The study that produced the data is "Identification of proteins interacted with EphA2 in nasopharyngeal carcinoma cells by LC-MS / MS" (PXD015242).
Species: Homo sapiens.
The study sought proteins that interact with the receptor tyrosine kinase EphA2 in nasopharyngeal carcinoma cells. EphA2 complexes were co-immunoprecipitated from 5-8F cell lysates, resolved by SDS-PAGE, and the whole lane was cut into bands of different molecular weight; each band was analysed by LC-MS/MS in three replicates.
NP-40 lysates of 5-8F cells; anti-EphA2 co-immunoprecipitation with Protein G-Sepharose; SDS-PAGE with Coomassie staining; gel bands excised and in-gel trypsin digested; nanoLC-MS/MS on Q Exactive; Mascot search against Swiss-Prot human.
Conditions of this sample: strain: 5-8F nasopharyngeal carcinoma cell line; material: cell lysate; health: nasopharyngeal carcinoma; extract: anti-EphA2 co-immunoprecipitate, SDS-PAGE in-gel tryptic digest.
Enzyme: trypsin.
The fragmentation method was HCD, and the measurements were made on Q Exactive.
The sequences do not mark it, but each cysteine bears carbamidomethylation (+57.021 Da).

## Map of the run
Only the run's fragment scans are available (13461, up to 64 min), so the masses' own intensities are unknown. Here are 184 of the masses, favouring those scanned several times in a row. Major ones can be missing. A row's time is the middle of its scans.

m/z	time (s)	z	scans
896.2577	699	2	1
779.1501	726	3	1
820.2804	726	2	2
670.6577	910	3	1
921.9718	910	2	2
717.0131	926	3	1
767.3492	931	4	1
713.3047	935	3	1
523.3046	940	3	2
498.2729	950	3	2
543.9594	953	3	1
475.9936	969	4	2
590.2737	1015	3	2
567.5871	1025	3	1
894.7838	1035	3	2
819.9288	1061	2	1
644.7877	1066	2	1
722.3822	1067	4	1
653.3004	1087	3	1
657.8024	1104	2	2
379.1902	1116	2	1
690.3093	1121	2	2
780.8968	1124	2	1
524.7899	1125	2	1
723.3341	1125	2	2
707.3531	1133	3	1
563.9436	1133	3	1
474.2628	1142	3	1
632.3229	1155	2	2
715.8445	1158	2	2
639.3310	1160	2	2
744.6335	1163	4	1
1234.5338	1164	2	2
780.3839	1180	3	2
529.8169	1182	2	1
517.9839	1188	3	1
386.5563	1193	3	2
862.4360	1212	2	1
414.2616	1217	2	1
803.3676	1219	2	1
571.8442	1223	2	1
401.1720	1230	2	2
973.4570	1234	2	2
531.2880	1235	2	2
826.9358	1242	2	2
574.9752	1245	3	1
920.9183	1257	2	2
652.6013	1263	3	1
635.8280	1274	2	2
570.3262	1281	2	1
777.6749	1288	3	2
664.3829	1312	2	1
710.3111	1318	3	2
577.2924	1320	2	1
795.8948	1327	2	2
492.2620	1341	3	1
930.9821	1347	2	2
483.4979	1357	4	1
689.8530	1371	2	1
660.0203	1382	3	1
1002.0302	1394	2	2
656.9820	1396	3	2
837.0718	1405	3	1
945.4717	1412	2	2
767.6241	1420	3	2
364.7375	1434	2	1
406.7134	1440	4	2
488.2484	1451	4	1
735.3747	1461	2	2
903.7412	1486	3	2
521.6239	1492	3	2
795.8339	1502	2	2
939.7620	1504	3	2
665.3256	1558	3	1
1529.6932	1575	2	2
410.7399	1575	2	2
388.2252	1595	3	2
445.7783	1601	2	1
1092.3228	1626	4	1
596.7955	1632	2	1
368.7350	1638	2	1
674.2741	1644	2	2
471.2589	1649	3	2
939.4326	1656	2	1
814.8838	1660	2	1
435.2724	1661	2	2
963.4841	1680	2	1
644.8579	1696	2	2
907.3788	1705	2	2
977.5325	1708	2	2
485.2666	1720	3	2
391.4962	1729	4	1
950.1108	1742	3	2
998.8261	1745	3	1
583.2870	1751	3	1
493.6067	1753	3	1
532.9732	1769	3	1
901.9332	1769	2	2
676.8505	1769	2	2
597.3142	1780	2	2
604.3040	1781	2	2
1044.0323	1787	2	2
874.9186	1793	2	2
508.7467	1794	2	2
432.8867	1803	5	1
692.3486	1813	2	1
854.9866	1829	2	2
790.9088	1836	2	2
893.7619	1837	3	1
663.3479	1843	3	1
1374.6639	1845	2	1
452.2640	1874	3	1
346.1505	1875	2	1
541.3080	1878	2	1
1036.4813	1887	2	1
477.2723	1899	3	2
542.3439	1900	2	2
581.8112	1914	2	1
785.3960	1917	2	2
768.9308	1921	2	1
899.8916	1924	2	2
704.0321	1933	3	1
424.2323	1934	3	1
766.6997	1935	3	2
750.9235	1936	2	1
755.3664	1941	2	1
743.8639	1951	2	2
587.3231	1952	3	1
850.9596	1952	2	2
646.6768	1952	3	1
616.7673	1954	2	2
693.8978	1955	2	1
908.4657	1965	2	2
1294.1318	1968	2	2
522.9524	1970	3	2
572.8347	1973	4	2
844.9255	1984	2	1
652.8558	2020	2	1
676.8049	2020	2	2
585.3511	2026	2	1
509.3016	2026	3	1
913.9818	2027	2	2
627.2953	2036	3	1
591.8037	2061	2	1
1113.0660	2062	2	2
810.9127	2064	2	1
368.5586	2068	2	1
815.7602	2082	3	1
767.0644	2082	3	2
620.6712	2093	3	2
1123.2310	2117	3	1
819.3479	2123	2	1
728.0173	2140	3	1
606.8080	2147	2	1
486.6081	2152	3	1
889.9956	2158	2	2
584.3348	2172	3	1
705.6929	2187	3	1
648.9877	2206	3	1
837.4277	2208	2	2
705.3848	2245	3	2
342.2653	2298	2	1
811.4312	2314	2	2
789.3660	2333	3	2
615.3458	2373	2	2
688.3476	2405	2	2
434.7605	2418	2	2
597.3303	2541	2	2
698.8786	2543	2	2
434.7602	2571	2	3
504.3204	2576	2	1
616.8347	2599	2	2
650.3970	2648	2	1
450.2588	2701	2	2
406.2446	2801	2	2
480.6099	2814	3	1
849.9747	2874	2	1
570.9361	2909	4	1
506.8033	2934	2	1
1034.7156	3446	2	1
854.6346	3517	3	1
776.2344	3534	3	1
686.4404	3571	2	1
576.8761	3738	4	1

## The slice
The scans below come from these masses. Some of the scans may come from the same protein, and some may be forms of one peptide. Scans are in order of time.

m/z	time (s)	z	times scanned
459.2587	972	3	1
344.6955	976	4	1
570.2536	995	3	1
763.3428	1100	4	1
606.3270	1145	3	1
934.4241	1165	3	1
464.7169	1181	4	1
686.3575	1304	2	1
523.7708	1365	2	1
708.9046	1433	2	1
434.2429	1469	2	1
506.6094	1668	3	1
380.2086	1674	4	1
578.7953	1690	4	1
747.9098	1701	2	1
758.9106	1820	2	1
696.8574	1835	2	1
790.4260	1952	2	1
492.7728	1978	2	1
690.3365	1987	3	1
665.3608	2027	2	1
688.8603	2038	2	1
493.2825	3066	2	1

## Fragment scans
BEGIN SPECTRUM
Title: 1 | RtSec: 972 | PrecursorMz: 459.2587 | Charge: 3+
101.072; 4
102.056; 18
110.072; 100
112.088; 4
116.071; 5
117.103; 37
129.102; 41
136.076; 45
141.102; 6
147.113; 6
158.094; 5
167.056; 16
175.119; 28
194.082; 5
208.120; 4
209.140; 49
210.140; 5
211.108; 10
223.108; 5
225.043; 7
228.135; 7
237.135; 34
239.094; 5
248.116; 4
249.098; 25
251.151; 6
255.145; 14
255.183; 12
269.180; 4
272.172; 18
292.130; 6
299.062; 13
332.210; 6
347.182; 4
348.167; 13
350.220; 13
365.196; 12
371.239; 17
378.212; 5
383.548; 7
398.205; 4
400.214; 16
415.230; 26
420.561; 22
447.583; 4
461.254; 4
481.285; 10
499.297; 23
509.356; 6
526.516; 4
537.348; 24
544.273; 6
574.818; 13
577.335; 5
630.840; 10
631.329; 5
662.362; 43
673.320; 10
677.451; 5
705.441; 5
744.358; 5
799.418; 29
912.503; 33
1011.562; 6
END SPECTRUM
What each peak is: 175.119 is y1, 272.172 is y2, 371.239 is y3, 499.297 is y4, 662.362 is y5, 799.418 is y6, 400.214 is y6 2+, 912.503 is y7, 1011.562 is y8, 574.818 is y9 2+, 383.548 is y9 3+, 228.135 is b2, 365.196 is b3, 577.335 is b5, 158.094 is y1-NH3, 255.145 is y2-NH3, 481.285 is y4-H2O, 211.108 is b2-NH3, 347.182 is b3-H2O, 348.167 is b3-NH3, 209.140 is HV-CO internal, 237.135 is HV internal, 251.151 is IH internal, 292.130 is YQ internal, 350.220 is HVI internal, 101.072 is immonium Q, 110.072 is immonium H, 112.088 is immonium R-NH3, 136.076 is immonium Y
Best hit: VQHVIHYQVPR - 0.99
From: ATP-dependent RNA helicase DDX24 (DDX24, Q9GZR7)

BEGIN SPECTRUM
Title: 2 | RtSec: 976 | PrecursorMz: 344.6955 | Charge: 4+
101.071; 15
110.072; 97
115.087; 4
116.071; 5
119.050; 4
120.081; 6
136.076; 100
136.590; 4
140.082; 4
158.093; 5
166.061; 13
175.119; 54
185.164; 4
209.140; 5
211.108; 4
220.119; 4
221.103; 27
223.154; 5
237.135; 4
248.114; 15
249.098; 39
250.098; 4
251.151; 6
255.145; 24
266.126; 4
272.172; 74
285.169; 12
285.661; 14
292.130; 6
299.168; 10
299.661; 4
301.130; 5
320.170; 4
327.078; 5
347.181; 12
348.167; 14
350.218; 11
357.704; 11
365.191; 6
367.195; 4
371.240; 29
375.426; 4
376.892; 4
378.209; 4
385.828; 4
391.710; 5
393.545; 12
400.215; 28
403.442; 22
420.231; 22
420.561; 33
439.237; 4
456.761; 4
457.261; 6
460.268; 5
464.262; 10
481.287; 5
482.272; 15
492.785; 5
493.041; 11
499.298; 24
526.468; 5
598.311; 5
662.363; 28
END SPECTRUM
The same neutral mass as scan 1, in a different charge state and at about the same time. Shared peaks include that scan's b3, y1, y2, y3, y4, y5 and y6 2+.
What each peak is: 175.119 is y1, 272.172 is y2, 136.590 is y2 2+, 371.240 is y3, 499.298 is y4, 662.363 is y5, 400.215 is y6 2+, 456.761 is y7 2+, 365.191 is b3, 464.262 is b4, 357.704 is b6 2+, 439.237 is b7 2+, 158.093 is y1-NH3, 255.145 is y2-NH3, 481.287 is y4-H2O, 482.272 is y4-NH3, 211.108 is b2-NH3, 347.181 is b3-H2O, 348.167 is b3-NH3, 209.140 is HV-CO internal, 223.154 is IH-CO internal, 237.135 is HV internal, 251.151 is IH internal, 266.126 is QH internal, 292.130 is YQ internal, 301.130 is HY internal, 350.218 is HVI internal, 101.071 is immonium Q, 110.072 is immonium H, 136.076 is immonium Y
Best hit: VQHVIHYQVPR - 0.99
From: ATP-dependent RNA helicase DDX24 (DDX24, Q9GZR7)

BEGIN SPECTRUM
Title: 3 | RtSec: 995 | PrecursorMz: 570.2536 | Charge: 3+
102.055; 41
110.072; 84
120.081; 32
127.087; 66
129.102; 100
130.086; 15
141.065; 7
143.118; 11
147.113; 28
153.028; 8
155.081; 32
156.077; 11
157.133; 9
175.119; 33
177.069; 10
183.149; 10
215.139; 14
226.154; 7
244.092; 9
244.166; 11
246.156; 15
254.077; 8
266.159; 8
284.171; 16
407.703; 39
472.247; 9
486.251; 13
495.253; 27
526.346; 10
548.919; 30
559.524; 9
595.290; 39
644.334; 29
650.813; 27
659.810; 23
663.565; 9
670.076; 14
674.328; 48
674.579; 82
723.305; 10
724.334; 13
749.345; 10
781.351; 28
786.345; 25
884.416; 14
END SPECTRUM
What each peak is: 147.113 is y1, 284.171 is y2, 495.253 is y7 2+, 595.290 is y9 2+, 659.810 is y10 2+, 724.334 is y11 2+, 781.351 is y13 2+, 129.102 is y1-H2O, 130.086 is y1-NH3, 266.159 is y2-H2O, 486.251 is y7-H2O 2+, 650.813 is y10-H2O 2+, 141.065 is b2-CH4SO, 177.069 is a2, 548.919 is prec-CH4SO 3+, 244.092 is GGE internal, 102.055 is immonium E, 110.072 is immonium H, 120.081 is immonium F
Best hit: M[Oxidation]GGEEAEIRFCEHK - 0.99
From: ATP-dependent RNA helicase A (DHX9, Q08211)

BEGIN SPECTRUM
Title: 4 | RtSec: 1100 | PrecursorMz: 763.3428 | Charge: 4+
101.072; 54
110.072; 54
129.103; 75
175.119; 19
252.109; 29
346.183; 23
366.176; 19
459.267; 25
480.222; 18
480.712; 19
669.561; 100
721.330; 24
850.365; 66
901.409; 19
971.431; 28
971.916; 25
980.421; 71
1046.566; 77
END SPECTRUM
What each peak is: 175.119 is y1, 346.183 is y3, 459.267 is y4, 721.330 is y6, 850.365 is y7, 980.421 is b17 2+, 480.712 is y8-H2O 2+, 971.916 is b17-NH3 2+, 252.109 is NH internal, 101.072 is immonium Q, 110.072 is immonium H
Best hit: KLTDTSKDEENHEESESLQEDM[Oxidation]LGNR - 0.60
From: Cell division cycle and apoptosis regulator protein 1 (CCAR1, Q8IX12), if the peptide is right

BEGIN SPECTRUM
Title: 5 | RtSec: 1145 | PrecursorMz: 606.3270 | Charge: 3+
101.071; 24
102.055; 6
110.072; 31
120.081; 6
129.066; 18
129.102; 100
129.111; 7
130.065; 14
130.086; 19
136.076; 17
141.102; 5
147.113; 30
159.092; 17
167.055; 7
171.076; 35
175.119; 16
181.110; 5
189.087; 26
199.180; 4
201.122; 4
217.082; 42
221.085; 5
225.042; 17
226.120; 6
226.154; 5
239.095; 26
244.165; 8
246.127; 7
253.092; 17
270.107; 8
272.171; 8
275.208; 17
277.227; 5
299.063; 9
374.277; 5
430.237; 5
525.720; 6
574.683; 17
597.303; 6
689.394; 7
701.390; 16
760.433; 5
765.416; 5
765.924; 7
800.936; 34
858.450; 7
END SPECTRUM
What each peak is: 147.113 is y1, 275.208 is y2, 374.277 is y3, 689.394 is y5, 760.433 is y6, 701.390 is y12 2+, 765.416 is y13 2+, 800.936 is y14 2+, 858.450 is y15 2+, 217.082 is b2, 129.102 is y1-H2O, 130.086 is y1-NH3, 270.107 is b3-H2O, 189.087 is a2, 101.071 is immonium Q, 102.055 is immonium E, 129.111 is immonium R, 159.092 is immonium W, 765.924 is y13 2+ iso1
Best hit: TDAQSRPTSLAWEVKK - 0.99
From: S phase cyclin A-associated protein in the endoplasmic reticulum (SCAPER, Q9BY12)

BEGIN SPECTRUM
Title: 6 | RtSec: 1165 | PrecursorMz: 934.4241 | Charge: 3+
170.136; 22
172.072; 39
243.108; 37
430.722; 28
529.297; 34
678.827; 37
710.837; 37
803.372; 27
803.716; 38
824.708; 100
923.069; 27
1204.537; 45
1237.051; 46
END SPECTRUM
What each peak is: 430.722 is y7 2+, 710.837 is y12 2+, 172.072 is b2, 243.108 is b3
Best hit: GNASPGAATHDSLSDYGPQDSRPTPM[Oxidation]R - 0.60
From: Transcription factor 20 (TCF20, Q9UGU0), if the peptide is right

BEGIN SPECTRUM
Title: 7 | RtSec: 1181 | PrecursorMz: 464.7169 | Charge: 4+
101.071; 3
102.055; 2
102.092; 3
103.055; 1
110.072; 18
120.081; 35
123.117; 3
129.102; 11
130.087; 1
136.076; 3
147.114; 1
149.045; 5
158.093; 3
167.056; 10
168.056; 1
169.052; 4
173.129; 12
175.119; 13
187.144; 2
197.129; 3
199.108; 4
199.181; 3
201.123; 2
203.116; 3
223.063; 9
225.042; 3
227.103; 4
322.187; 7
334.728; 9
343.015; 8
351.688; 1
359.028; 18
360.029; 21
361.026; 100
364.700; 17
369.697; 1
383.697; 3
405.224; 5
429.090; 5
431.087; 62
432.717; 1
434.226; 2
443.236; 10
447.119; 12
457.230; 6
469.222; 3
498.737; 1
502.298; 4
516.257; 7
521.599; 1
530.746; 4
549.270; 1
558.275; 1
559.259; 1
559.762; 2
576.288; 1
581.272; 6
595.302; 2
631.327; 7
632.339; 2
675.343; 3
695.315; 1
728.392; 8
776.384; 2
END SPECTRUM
What each peak is: 175.119 is y1, 322.187 is y2, 469.222 is y3, 695.315 is y5, 675.343 is b5, 776.384 is b6, 457.230 is b7 2+, 530.746 is b8 2+, 581.272 is b9 2+, 158.093 is y1-NH3, 405.224 is a3, 102.055 is immonium E, 110.072 is immonium H, 120.081 is immonium F
Best hit: FERLETHM[Oxidation]TPEM[Oxidation]FR - 0.99
From: ATP-dependent RNA helicase A (DHX9, Q08211)

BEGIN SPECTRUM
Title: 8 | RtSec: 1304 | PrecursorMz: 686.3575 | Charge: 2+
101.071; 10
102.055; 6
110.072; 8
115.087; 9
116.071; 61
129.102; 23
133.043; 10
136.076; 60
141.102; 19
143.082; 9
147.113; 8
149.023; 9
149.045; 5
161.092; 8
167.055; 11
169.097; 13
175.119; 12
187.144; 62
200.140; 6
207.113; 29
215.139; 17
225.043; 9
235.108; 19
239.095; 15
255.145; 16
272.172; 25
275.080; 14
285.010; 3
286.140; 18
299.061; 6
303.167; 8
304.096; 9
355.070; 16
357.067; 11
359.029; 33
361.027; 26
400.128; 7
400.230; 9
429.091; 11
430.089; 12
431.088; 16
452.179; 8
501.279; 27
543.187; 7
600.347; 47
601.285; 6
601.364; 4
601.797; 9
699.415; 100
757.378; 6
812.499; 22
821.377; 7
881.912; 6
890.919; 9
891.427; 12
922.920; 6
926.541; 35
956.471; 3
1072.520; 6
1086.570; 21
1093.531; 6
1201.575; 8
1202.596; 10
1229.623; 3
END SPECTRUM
What each peak is: 175.119 is y1, 272.172 is y2, 400.230 is y3, 501.279 is y4, 600.347 is y5, 699.415 is y6, 812.499 is y7, 926.541 is y8, 1086.570 is y9, 1229.623 is y10, 143.082 is b2, 286.140 is b3, 255.145 is y2-NH3, 543.187 is b5-NH3, 115.087 is a2, 101.071 is immonium Q, 133.043 is immonium C(cam)
Best hit: AAE[Methyl]CNIVVTQPR - 0.90
From: ATP-dependent RNA helicase A (DHX9, Q08211)

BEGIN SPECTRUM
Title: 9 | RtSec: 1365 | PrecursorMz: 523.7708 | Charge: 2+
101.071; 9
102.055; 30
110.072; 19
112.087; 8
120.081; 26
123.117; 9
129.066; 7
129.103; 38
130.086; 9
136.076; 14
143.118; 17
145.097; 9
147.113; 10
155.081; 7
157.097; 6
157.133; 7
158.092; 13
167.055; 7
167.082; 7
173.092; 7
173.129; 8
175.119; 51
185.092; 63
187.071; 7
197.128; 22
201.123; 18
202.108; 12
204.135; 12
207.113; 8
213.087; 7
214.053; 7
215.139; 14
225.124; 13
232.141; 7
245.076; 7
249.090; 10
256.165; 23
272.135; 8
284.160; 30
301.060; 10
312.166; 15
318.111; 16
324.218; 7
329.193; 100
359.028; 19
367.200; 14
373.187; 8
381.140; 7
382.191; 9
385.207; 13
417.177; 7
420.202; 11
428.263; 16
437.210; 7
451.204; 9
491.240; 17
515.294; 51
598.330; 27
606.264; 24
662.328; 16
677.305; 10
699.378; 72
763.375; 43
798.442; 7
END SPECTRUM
What each peak is: 175.119 is y1, 232.141 is y2, 329.193 is y3, 428.263 is y4, 515.294 is y5, 662.328 is y6, 763.375 is y7, 382.191 is y7 2+, 185.092 is b2, 284.160 is b3, 385.207 is b4, 158.092 is y1-NH3, 312.166 is y3-NH3, 598.330 is y6-CH4SO, 699.378 is y7-CH4SO, 373.187 is y7-H2O 2+, 798.442 is y8-CH4SO, 167.082 is b2-H2O, 367.200 is b4-H2O, 157.097 is a2, 256.165 is a3, 155.081 is PG internal, 173.129 is VT-CO internal, 197.128 is VP internal, 201.123 is VT internal, 249.090 is TM[Oxidation] internal, 112.087 is immonium R-NH3
Best hit: [Acetyl]-AAVTM[Oxidation]SVPGR - 0.99
From: Myosin-14 (MYH14, Q7Z406)

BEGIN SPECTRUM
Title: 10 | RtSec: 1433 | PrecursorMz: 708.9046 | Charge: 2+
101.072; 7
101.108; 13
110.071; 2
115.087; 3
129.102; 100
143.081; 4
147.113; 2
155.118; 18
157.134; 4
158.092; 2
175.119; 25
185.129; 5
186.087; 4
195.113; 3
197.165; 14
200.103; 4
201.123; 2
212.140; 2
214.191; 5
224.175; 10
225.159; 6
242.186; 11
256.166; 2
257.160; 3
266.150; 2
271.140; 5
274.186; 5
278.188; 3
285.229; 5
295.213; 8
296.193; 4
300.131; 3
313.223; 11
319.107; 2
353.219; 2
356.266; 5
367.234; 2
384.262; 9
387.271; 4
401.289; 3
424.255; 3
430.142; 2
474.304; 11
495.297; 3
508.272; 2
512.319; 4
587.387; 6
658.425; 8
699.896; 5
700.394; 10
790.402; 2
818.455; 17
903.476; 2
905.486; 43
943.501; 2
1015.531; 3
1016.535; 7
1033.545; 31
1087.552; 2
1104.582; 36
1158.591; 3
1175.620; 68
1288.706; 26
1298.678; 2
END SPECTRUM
What each peak is: 175.119 is y1, 274.186 is y2, 387.271 is y3, 474.304 is y4, 587.387 is y5, 658.425 is y6, 818.455 is y7, 905.486 is y8, 1033.545 is y9, 1104.582 is y10, 1175.620 is y11, 1288.706 is y12, 242.186 is b2, 313.223 is b3, 384.262 is b4, 512.319 is b5, 943.501 is b9, 158.092 is y1-NH3, 257.160 is y2-NH3, 1015.531 is y9-H2O, 508.272 is y9-H2O 2+, 1087.552 is y10-NH3, 1158.591 is y11-NH3, 224.175 is b2-H2O, 225.159 is b2-NH3, 295.213 is b3-H2O, 296.193 is b3-NH3, 367.234 is b4-NH3, 495.297 is b5-NH3, 101.108 is a1, 214.191 is a2, 285.229 is a3, 356.266 is a4, 699.896 is prec-H2O 2+, 700.394 is prec-NH3 2+, 115.087 is AA-CO internal, 143.081 is AA internal, 157.134 is LA-CO internal, 185.129 is LA internal, 200.103 is AQ internal, 201.123 is LS internal, 256.166 is LAA internal, 271.140 is AAQ internal, 319.107 is SCA internal, 101.072 is immonium Q
Best hit: KLAAQSCALSLVR - 0.99
From: ATP-dependent RNA helicase A (DHX9, Q08211)

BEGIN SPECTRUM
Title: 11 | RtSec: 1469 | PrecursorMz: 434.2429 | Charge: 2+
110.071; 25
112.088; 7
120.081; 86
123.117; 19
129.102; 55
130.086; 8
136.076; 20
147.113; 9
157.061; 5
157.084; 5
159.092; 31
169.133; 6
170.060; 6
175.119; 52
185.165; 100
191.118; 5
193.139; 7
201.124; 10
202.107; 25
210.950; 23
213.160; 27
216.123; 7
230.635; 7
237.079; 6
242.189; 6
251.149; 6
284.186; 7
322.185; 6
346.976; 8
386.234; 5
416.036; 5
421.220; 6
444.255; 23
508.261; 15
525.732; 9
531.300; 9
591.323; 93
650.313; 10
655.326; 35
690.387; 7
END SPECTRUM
What each peak is: 175.119 is y1, 421.220 is y3, 508.261 is y4, 655.326 is y5, 213.160 is b2, 444.255 is y4-CH4SO, 591.323 is y5-CH4SO, 185.165 is a2, 112.088 is immonium R-NH3, 120.081 is immonium F
Best hit: LVFSVM[Oxidation]R - 0.95
From: Unhealthy ribosome biogenesis protein 2 homolog (URB2, Q14146)

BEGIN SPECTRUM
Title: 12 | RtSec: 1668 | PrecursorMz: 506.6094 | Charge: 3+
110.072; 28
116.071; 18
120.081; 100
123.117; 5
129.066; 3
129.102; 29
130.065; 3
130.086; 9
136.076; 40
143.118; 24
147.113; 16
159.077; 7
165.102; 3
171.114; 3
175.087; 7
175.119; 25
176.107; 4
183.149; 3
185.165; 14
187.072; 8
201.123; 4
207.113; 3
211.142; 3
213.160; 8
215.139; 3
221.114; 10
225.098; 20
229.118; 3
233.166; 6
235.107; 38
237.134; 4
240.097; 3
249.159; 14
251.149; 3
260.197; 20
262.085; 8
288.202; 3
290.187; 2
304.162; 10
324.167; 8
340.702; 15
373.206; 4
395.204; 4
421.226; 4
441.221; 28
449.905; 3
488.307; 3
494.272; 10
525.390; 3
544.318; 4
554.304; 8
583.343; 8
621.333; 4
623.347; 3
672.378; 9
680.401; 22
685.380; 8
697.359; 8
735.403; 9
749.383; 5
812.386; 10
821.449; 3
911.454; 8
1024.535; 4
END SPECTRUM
What each peak is: 175.119 is y1, 304.162 is y2, 441.221 is y3, 221.114 is y3 2+, 554.304 is y4, 697.359 is y5, 812.386 is y6, 911.454 is y7, 1024.535 is y8, 449.905 is y11 3+, 171.114 is b2, 395.204 is b4, 494.272 is b5, 821.449 is b8, 143.118 is a2, 324.167 is SHV internal, 110.072 is immonium H
Best hit: GISHVIVDE[Methyl]IHER - 0.90
From: ATP-dependent RNA helicase A (DHX9, Q08211)

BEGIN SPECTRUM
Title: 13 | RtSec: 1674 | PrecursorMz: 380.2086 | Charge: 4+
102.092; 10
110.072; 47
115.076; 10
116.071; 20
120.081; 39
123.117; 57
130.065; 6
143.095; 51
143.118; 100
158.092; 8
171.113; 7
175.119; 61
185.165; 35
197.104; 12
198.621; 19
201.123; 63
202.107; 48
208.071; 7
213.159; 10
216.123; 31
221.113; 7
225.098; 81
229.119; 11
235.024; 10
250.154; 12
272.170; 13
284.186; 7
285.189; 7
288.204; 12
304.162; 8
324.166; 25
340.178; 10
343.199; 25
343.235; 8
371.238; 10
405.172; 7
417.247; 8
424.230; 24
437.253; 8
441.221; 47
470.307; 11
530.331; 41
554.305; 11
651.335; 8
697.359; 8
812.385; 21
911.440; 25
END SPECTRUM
The same neutral mass as scan 12, at another charge and at about the same time. Recurring here: scan 12's b2, y1, y2, y3, y3 2+, y4, y5 and y6.
What each peak is: 175.119 is y1, 304.162 is y2, 441.221 is y3, 221.113 is y3 2+, 554.305 is y4, 697.359 is y5, 812.385 is y6, 171.113 is b2, 158.092 is y1-NH3, 340.178 is y5-H2O 2+, 143.118 is a2, 324.166 is SHV internal, 437.253 is ISHV internal, 110.072 is immonium H
Best hit: GISHVIVDE[Methyl]IHER - 0.80 / GISHVIVD[Methyl]EIHER - 0.05
The site of the modification is ambiguous.
From: ATP-dependent RNA helicase A (DHX9, Q08211)

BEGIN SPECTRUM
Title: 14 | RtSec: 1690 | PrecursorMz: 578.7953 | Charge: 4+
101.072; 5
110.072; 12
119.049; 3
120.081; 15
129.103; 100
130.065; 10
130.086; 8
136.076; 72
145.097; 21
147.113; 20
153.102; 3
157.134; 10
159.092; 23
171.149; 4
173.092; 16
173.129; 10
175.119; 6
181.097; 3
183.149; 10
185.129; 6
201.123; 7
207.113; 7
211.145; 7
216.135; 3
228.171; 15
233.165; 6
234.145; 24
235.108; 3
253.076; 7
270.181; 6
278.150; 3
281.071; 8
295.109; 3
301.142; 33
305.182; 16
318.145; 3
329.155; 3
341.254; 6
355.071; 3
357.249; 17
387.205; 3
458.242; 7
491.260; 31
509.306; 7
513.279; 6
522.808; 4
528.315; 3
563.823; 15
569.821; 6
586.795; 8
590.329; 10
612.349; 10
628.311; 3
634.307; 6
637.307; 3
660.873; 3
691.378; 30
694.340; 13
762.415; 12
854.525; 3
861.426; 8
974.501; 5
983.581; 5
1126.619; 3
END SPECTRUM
What each peak is: 147.113 is y1, 234.145 is y2, 305.182 is y3, 491.260 is y4, 590.329 is y5, 691.378 is y6, 762.415 is y7, 228.171 is b2, 341.254 is b3, 513.279 is b9 2+, 586.795 is b10 2+, 694.340 is b12 2+, 129.103 is y1-H2O, 130.086 is y1-NH3, 216.135 is y2-H2O, 211.145 is b2-NH3, 628.311 is b11-H2O 2+, 145.097 is TA-CO internal, 173.092 is TA internal, 173.129 is TV-CO internal, 201.123 is TV internal, 207.113 is YA-CO internal, 235.108 is YA internal, 387.205 is TVW internal, 458.242 is ATVW internal, 110.072 is immonium H, 120.081 is immonium F, 136.076 is immonium Y, 159.092 is immonium W
Best hit: VKLFTAHNNM[Oxidation]TNYATVWASK - 0.99
From: ATP-dependent RNA helicase A (DHX9, Q08211)

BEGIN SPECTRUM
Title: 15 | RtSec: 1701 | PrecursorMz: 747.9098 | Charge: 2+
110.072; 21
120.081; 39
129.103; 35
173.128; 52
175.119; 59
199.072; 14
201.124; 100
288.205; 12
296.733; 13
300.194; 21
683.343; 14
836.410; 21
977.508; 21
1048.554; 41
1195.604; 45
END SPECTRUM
What each peak is: 175.119 is y1, 977.508 is y8, 1048.554 is y9, 1195.604 is y10, 201.124 is b2, 300.194 is b3, 173.128 is a2, 120.081 is immonium F
Best hit: SLVFANSISCIKR - 0.90
From: ATP-dependent RNA helicase DDX24 (DDX24, Q9GZR7)

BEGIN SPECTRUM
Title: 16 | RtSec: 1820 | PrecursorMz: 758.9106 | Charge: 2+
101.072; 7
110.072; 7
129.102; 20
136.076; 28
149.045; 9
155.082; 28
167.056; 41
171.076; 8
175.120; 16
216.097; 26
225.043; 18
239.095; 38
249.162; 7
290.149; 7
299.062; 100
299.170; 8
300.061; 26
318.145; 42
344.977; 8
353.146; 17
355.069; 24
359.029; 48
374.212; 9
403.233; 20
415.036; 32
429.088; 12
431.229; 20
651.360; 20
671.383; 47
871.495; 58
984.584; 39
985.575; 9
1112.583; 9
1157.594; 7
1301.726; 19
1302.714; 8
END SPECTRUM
What each peak is: 175.120 is y1, 374.212 is y3, 671.383 is y6, 871.495 is y8, 984.584 is y9, 1301.726 is y12, 651.360 is y12 2+, 216.097 is b2, 353.146 is b4-NH3, 318.145 is PGY internal, 431.229 is PGYL internal, 101.072 is immonium Q, 136.076 is immonium Y
Best hit: TNPGYLLSPVTAQR - 0.90
From: Phosphatidylinositol 4-phosphate 3-kinase C2 domain-containing subunit alpha (PIK3C2A, O00443)

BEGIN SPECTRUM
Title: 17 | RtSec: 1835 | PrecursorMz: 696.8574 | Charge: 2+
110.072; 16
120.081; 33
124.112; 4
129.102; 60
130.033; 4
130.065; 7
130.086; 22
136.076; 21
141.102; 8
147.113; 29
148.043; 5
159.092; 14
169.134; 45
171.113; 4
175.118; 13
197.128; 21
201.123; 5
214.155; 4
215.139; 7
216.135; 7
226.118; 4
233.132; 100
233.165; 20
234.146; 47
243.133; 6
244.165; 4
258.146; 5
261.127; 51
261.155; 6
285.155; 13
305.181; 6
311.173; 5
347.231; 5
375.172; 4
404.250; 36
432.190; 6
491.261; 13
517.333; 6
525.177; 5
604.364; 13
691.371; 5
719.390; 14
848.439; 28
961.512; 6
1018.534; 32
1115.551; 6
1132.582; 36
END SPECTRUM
What each peak is: 147.113 is y1, 234.146 is y2, 347.231 is y3, 404.250 is y4, 517.333 is y5, 604.364 is y6, 719.390 is y7, 848.439 is y8, 961.512 is y9, 1018.534 is y10, 1132.582 is y11, 261.127 is b2, 375.172 is b3, 432.190 is b4, 129.102 is y1-H2O, 130.086 is y1-NH3, 216.135 is y2-H2O, 1115.551 is y11-NH3, 197.128 is b2-CH4SO, 311.173 is b3-CH4SO, 233.132 is a2, 171.113 is GL internal, 201.123 is SI internal, 215.139 is LE-CO internal, 243.133 is LE internal, 258.146 is SIG internal, 285.155 is LNG internal
Best hit: M[Oxidation]LNGLEDSIGLSK - 0.99
From: Leucine-rich PPR motif-containing protein, mitochondrial (LRPPRC, P42704)

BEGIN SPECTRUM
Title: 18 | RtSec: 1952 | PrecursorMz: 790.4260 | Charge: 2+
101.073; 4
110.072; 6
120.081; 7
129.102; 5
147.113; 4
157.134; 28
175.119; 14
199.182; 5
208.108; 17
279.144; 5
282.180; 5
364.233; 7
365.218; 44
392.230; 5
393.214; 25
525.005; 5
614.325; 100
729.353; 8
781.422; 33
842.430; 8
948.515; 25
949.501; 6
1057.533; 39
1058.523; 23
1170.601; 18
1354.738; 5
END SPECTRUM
What each peak is: 175.119 is y1, 614.325 is y5, 729.353 is y6, 842.430 is y7, 1057.533 is y9, 1170.601 is y10, 1354.738 is y12, 208.108 is b2-H2O, 279.144 is b3-H2O, 392.230 is b4-H2O, 393.214 is b4-NH3, 948.515 is b9-H2O, 949.501 is b9-NH3, 101.073 is a1, 781.422 is prec-H2O 2+, 282.180 is PAI internal
Best hit: QPAIISQLDPVNER - 0.99
From: ATP-dependent RNA helicase A (DHX9, Q08211)

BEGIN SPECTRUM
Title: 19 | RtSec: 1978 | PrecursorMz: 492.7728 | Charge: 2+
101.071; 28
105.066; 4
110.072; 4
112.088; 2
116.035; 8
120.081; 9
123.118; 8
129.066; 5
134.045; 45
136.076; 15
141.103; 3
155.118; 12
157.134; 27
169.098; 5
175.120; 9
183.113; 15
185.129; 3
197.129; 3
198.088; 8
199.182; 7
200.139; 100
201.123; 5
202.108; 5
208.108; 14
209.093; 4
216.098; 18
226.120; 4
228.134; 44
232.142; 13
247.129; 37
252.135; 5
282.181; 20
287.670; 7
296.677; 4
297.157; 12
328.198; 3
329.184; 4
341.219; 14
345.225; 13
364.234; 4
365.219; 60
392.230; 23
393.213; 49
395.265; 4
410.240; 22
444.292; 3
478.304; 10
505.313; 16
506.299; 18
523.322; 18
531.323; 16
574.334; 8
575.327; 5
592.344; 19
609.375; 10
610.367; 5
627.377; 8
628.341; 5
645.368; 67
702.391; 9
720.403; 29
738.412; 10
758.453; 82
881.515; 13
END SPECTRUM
What each peak is: 134.045 is y1, 247.129 is y2, 226.120 is b2, 297.157 is b3, 410.240 is b4, 523.322 is b5, 610.367 is b6, 738.412 is b7, 116.035 is y1-H2O, 208.108 is b2-H2O, 209.093 is b2-NH3, 392.230 is b4-H2O, 393.213 is b4-NH3, 505.313 is b5-H2O, 506.299 is b5-NH3, 592.344 is b6-H2O, 720.403 is b7-H2O, 101.071 is a1, 282.181 is PAI internal, 329.184 is ISQ internal, 395.265 is PAII internal
Best hit: QPAIISQLD - 0.99
From: ATP-dependent RNA helicase A (DHX9, Q08211)

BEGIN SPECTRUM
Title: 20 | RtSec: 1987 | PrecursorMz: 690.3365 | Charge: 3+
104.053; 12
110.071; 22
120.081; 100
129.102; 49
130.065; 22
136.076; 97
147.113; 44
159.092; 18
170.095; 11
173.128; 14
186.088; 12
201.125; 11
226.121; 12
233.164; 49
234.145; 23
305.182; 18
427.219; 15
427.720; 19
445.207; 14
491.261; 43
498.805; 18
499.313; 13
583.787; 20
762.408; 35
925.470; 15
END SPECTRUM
Compared with scan 14, this peptide measures about 243.16 Da lighter. The peaks in common include that scan's y1, y2, y3, y4 and y7.
What each peak is: 147.113 is y1, 234.145 is y2, 305.182 is y3, 491.261 is y4, 762.408 is y7, 925.470 is y8, 129.102 is y1-H2O, 233.164 is a2, 173.128 is TV-CO internal, 201.125 is TV internal, 104.053 is immonium M, 110.071 is immonium H, 120.081 is immonium F, 136.076 is immonium Y, 159.092 is immonium W
Best hit: LFTAHNNMTNYATVWASK - 0.90
From: ATP-dependent RNA helicase A (DHX9, Q08211)

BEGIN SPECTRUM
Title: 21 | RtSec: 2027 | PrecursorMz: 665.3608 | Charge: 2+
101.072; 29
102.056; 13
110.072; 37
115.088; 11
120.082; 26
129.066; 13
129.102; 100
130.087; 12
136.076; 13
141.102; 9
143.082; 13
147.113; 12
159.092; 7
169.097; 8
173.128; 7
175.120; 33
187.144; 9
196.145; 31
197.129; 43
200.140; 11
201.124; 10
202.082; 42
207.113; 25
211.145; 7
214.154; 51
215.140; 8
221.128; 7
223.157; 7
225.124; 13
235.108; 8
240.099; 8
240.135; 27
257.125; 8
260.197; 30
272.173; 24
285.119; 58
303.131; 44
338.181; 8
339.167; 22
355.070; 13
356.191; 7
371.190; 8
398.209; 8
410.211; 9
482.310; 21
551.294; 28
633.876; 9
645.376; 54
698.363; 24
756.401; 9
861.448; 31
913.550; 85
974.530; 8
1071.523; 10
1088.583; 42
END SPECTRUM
What each peak is: 175.120 is y1, 272.173 is y2, 482.310 is y4, 645.376 is y5, 861.448 is y7, 974.530 is y8, 1088.583 is y9, 356.191 is b3, 225.124 is b2-NH3, 338.181 is b3-H2O, 339.167 is b3-NH3, 101.072 is a1, 214.154 is a2, 136.076 is immonium Y
Best hit: QINLTDYPIPR - 0.99
From: Transcription factor 20 (TCF20, Q9UGU0)

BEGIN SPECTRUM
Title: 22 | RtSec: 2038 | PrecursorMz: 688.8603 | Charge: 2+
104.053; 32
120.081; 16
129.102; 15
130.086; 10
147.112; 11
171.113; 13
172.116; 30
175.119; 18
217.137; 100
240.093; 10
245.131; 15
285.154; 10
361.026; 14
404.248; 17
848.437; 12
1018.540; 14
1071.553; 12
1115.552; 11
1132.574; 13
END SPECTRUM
Relative to scan 17, the neutral mass is about 15.99 Da lighter. Recurring here: that scan's y1, y4, y8, y10 and y11. Moved by the same mass: that scan's b2 to 245.131.
What each peak is: 147.112 is y1, 404.248 is y4, 848.437 is y8, 1018.540 is y10, 1132.574 is y11, 245.131 is b2, 129.102 is y1-H2O, 130.086 is y1-NH3, 1115.552 is y11-NH3, 217.137 is a2, 171.113 is GL internal, 285.154 is LNG internal, 104.053 is immonium M
Best hit: MLNGLEDSIGLSK - 0.90
From: Leucine-rich PPR motif-containing protein, mitochondrial (LRPPRC, P42704)

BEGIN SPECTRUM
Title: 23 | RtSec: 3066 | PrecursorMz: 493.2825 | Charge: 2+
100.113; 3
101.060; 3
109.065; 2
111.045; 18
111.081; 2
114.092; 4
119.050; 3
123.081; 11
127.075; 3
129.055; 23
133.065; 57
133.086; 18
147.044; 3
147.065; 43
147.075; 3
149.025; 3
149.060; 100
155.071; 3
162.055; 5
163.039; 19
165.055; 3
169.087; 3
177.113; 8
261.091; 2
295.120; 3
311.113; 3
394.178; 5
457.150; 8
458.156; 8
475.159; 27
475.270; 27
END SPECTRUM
What each peak is: nothing assigned
Best hit: no peptide assigned

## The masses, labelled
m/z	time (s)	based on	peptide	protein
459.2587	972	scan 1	VQHVIHYQVPR	DDX24
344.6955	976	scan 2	VQHVIHYQVPR	DDX24
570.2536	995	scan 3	M[Oxidation]GGEEAEIRFCEHK	DHX9
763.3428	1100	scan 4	KLTDTSKDEENHEESESLQEDM[Oxidation]LGNR (uncertain)	CCAR1, if the peptide is right
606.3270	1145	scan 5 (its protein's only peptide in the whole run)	TDAQSRPTSLAWEVKK	SCAPER (rests on one peptide)
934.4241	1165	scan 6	GNASPGAATHDSLSDYGPQDSRPTPM[Oxidation]R (uncertain)	TCF20, if the peptide is right
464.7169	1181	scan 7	FERLETHM[Oxidation]TPEM[Oxidation]FR	DHX9
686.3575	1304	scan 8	AAE[Methyl]CNIVVTQPR	DHX9
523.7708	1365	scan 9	[Acetyl]-AAVTM[Oxidation]SVPGR	MYH14
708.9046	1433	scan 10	KLAAQSCALSLVR	DHX9
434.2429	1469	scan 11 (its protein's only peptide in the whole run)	LVFSVM[Oxidation]R	URB2 (rests on one peptide)
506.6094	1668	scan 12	GISHVIVDE[Methyl]IHER	DHX9
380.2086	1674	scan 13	GISHVIVDE[Methyl]IHER (site uncertain)	DHX9
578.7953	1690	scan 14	VKLFTAHNNM[Oxidation]TNYATVWASK	DHX9
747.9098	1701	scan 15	SLVFANSISCIKR	DDX24
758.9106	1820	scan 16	TNPGYLLSPVTAQR	PIK3C2A
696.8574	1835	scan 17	M[Oxidation]LNGLEDSIGLSK	LRPPRC
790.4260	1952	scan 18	QPAIISQLDPVNER	DHX9
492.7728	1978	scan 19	QPAIISQLD	DHX9
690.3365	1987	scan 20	LFTAHNNMTNYATVWASK	DHX9
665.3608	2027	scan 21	QINLTDYPIPR	TCF20
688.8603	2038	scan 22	MLNGLEDSIGLSK	LRPPRC
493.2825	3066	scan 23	unassigned	-

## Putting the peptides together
- Scans 1, 2 and 15: 2 peptides of ATP-dependent RNA helicase DDX24 (DDX24, Q9GZR7). These scans cover residues 590-602 and 656-666 of its 859 residues.
- Scans 3, 7, 8, 10, 12, 13, 14, 18, 19 and 20: 9 peptides of ATP-dependent RNA helicase A (DHX9, Q08211). These scans cover residues 236-248, 435-446, 504-516, 736-755, 782-795, 930-943 and 1117-1130 of its 1270 residues.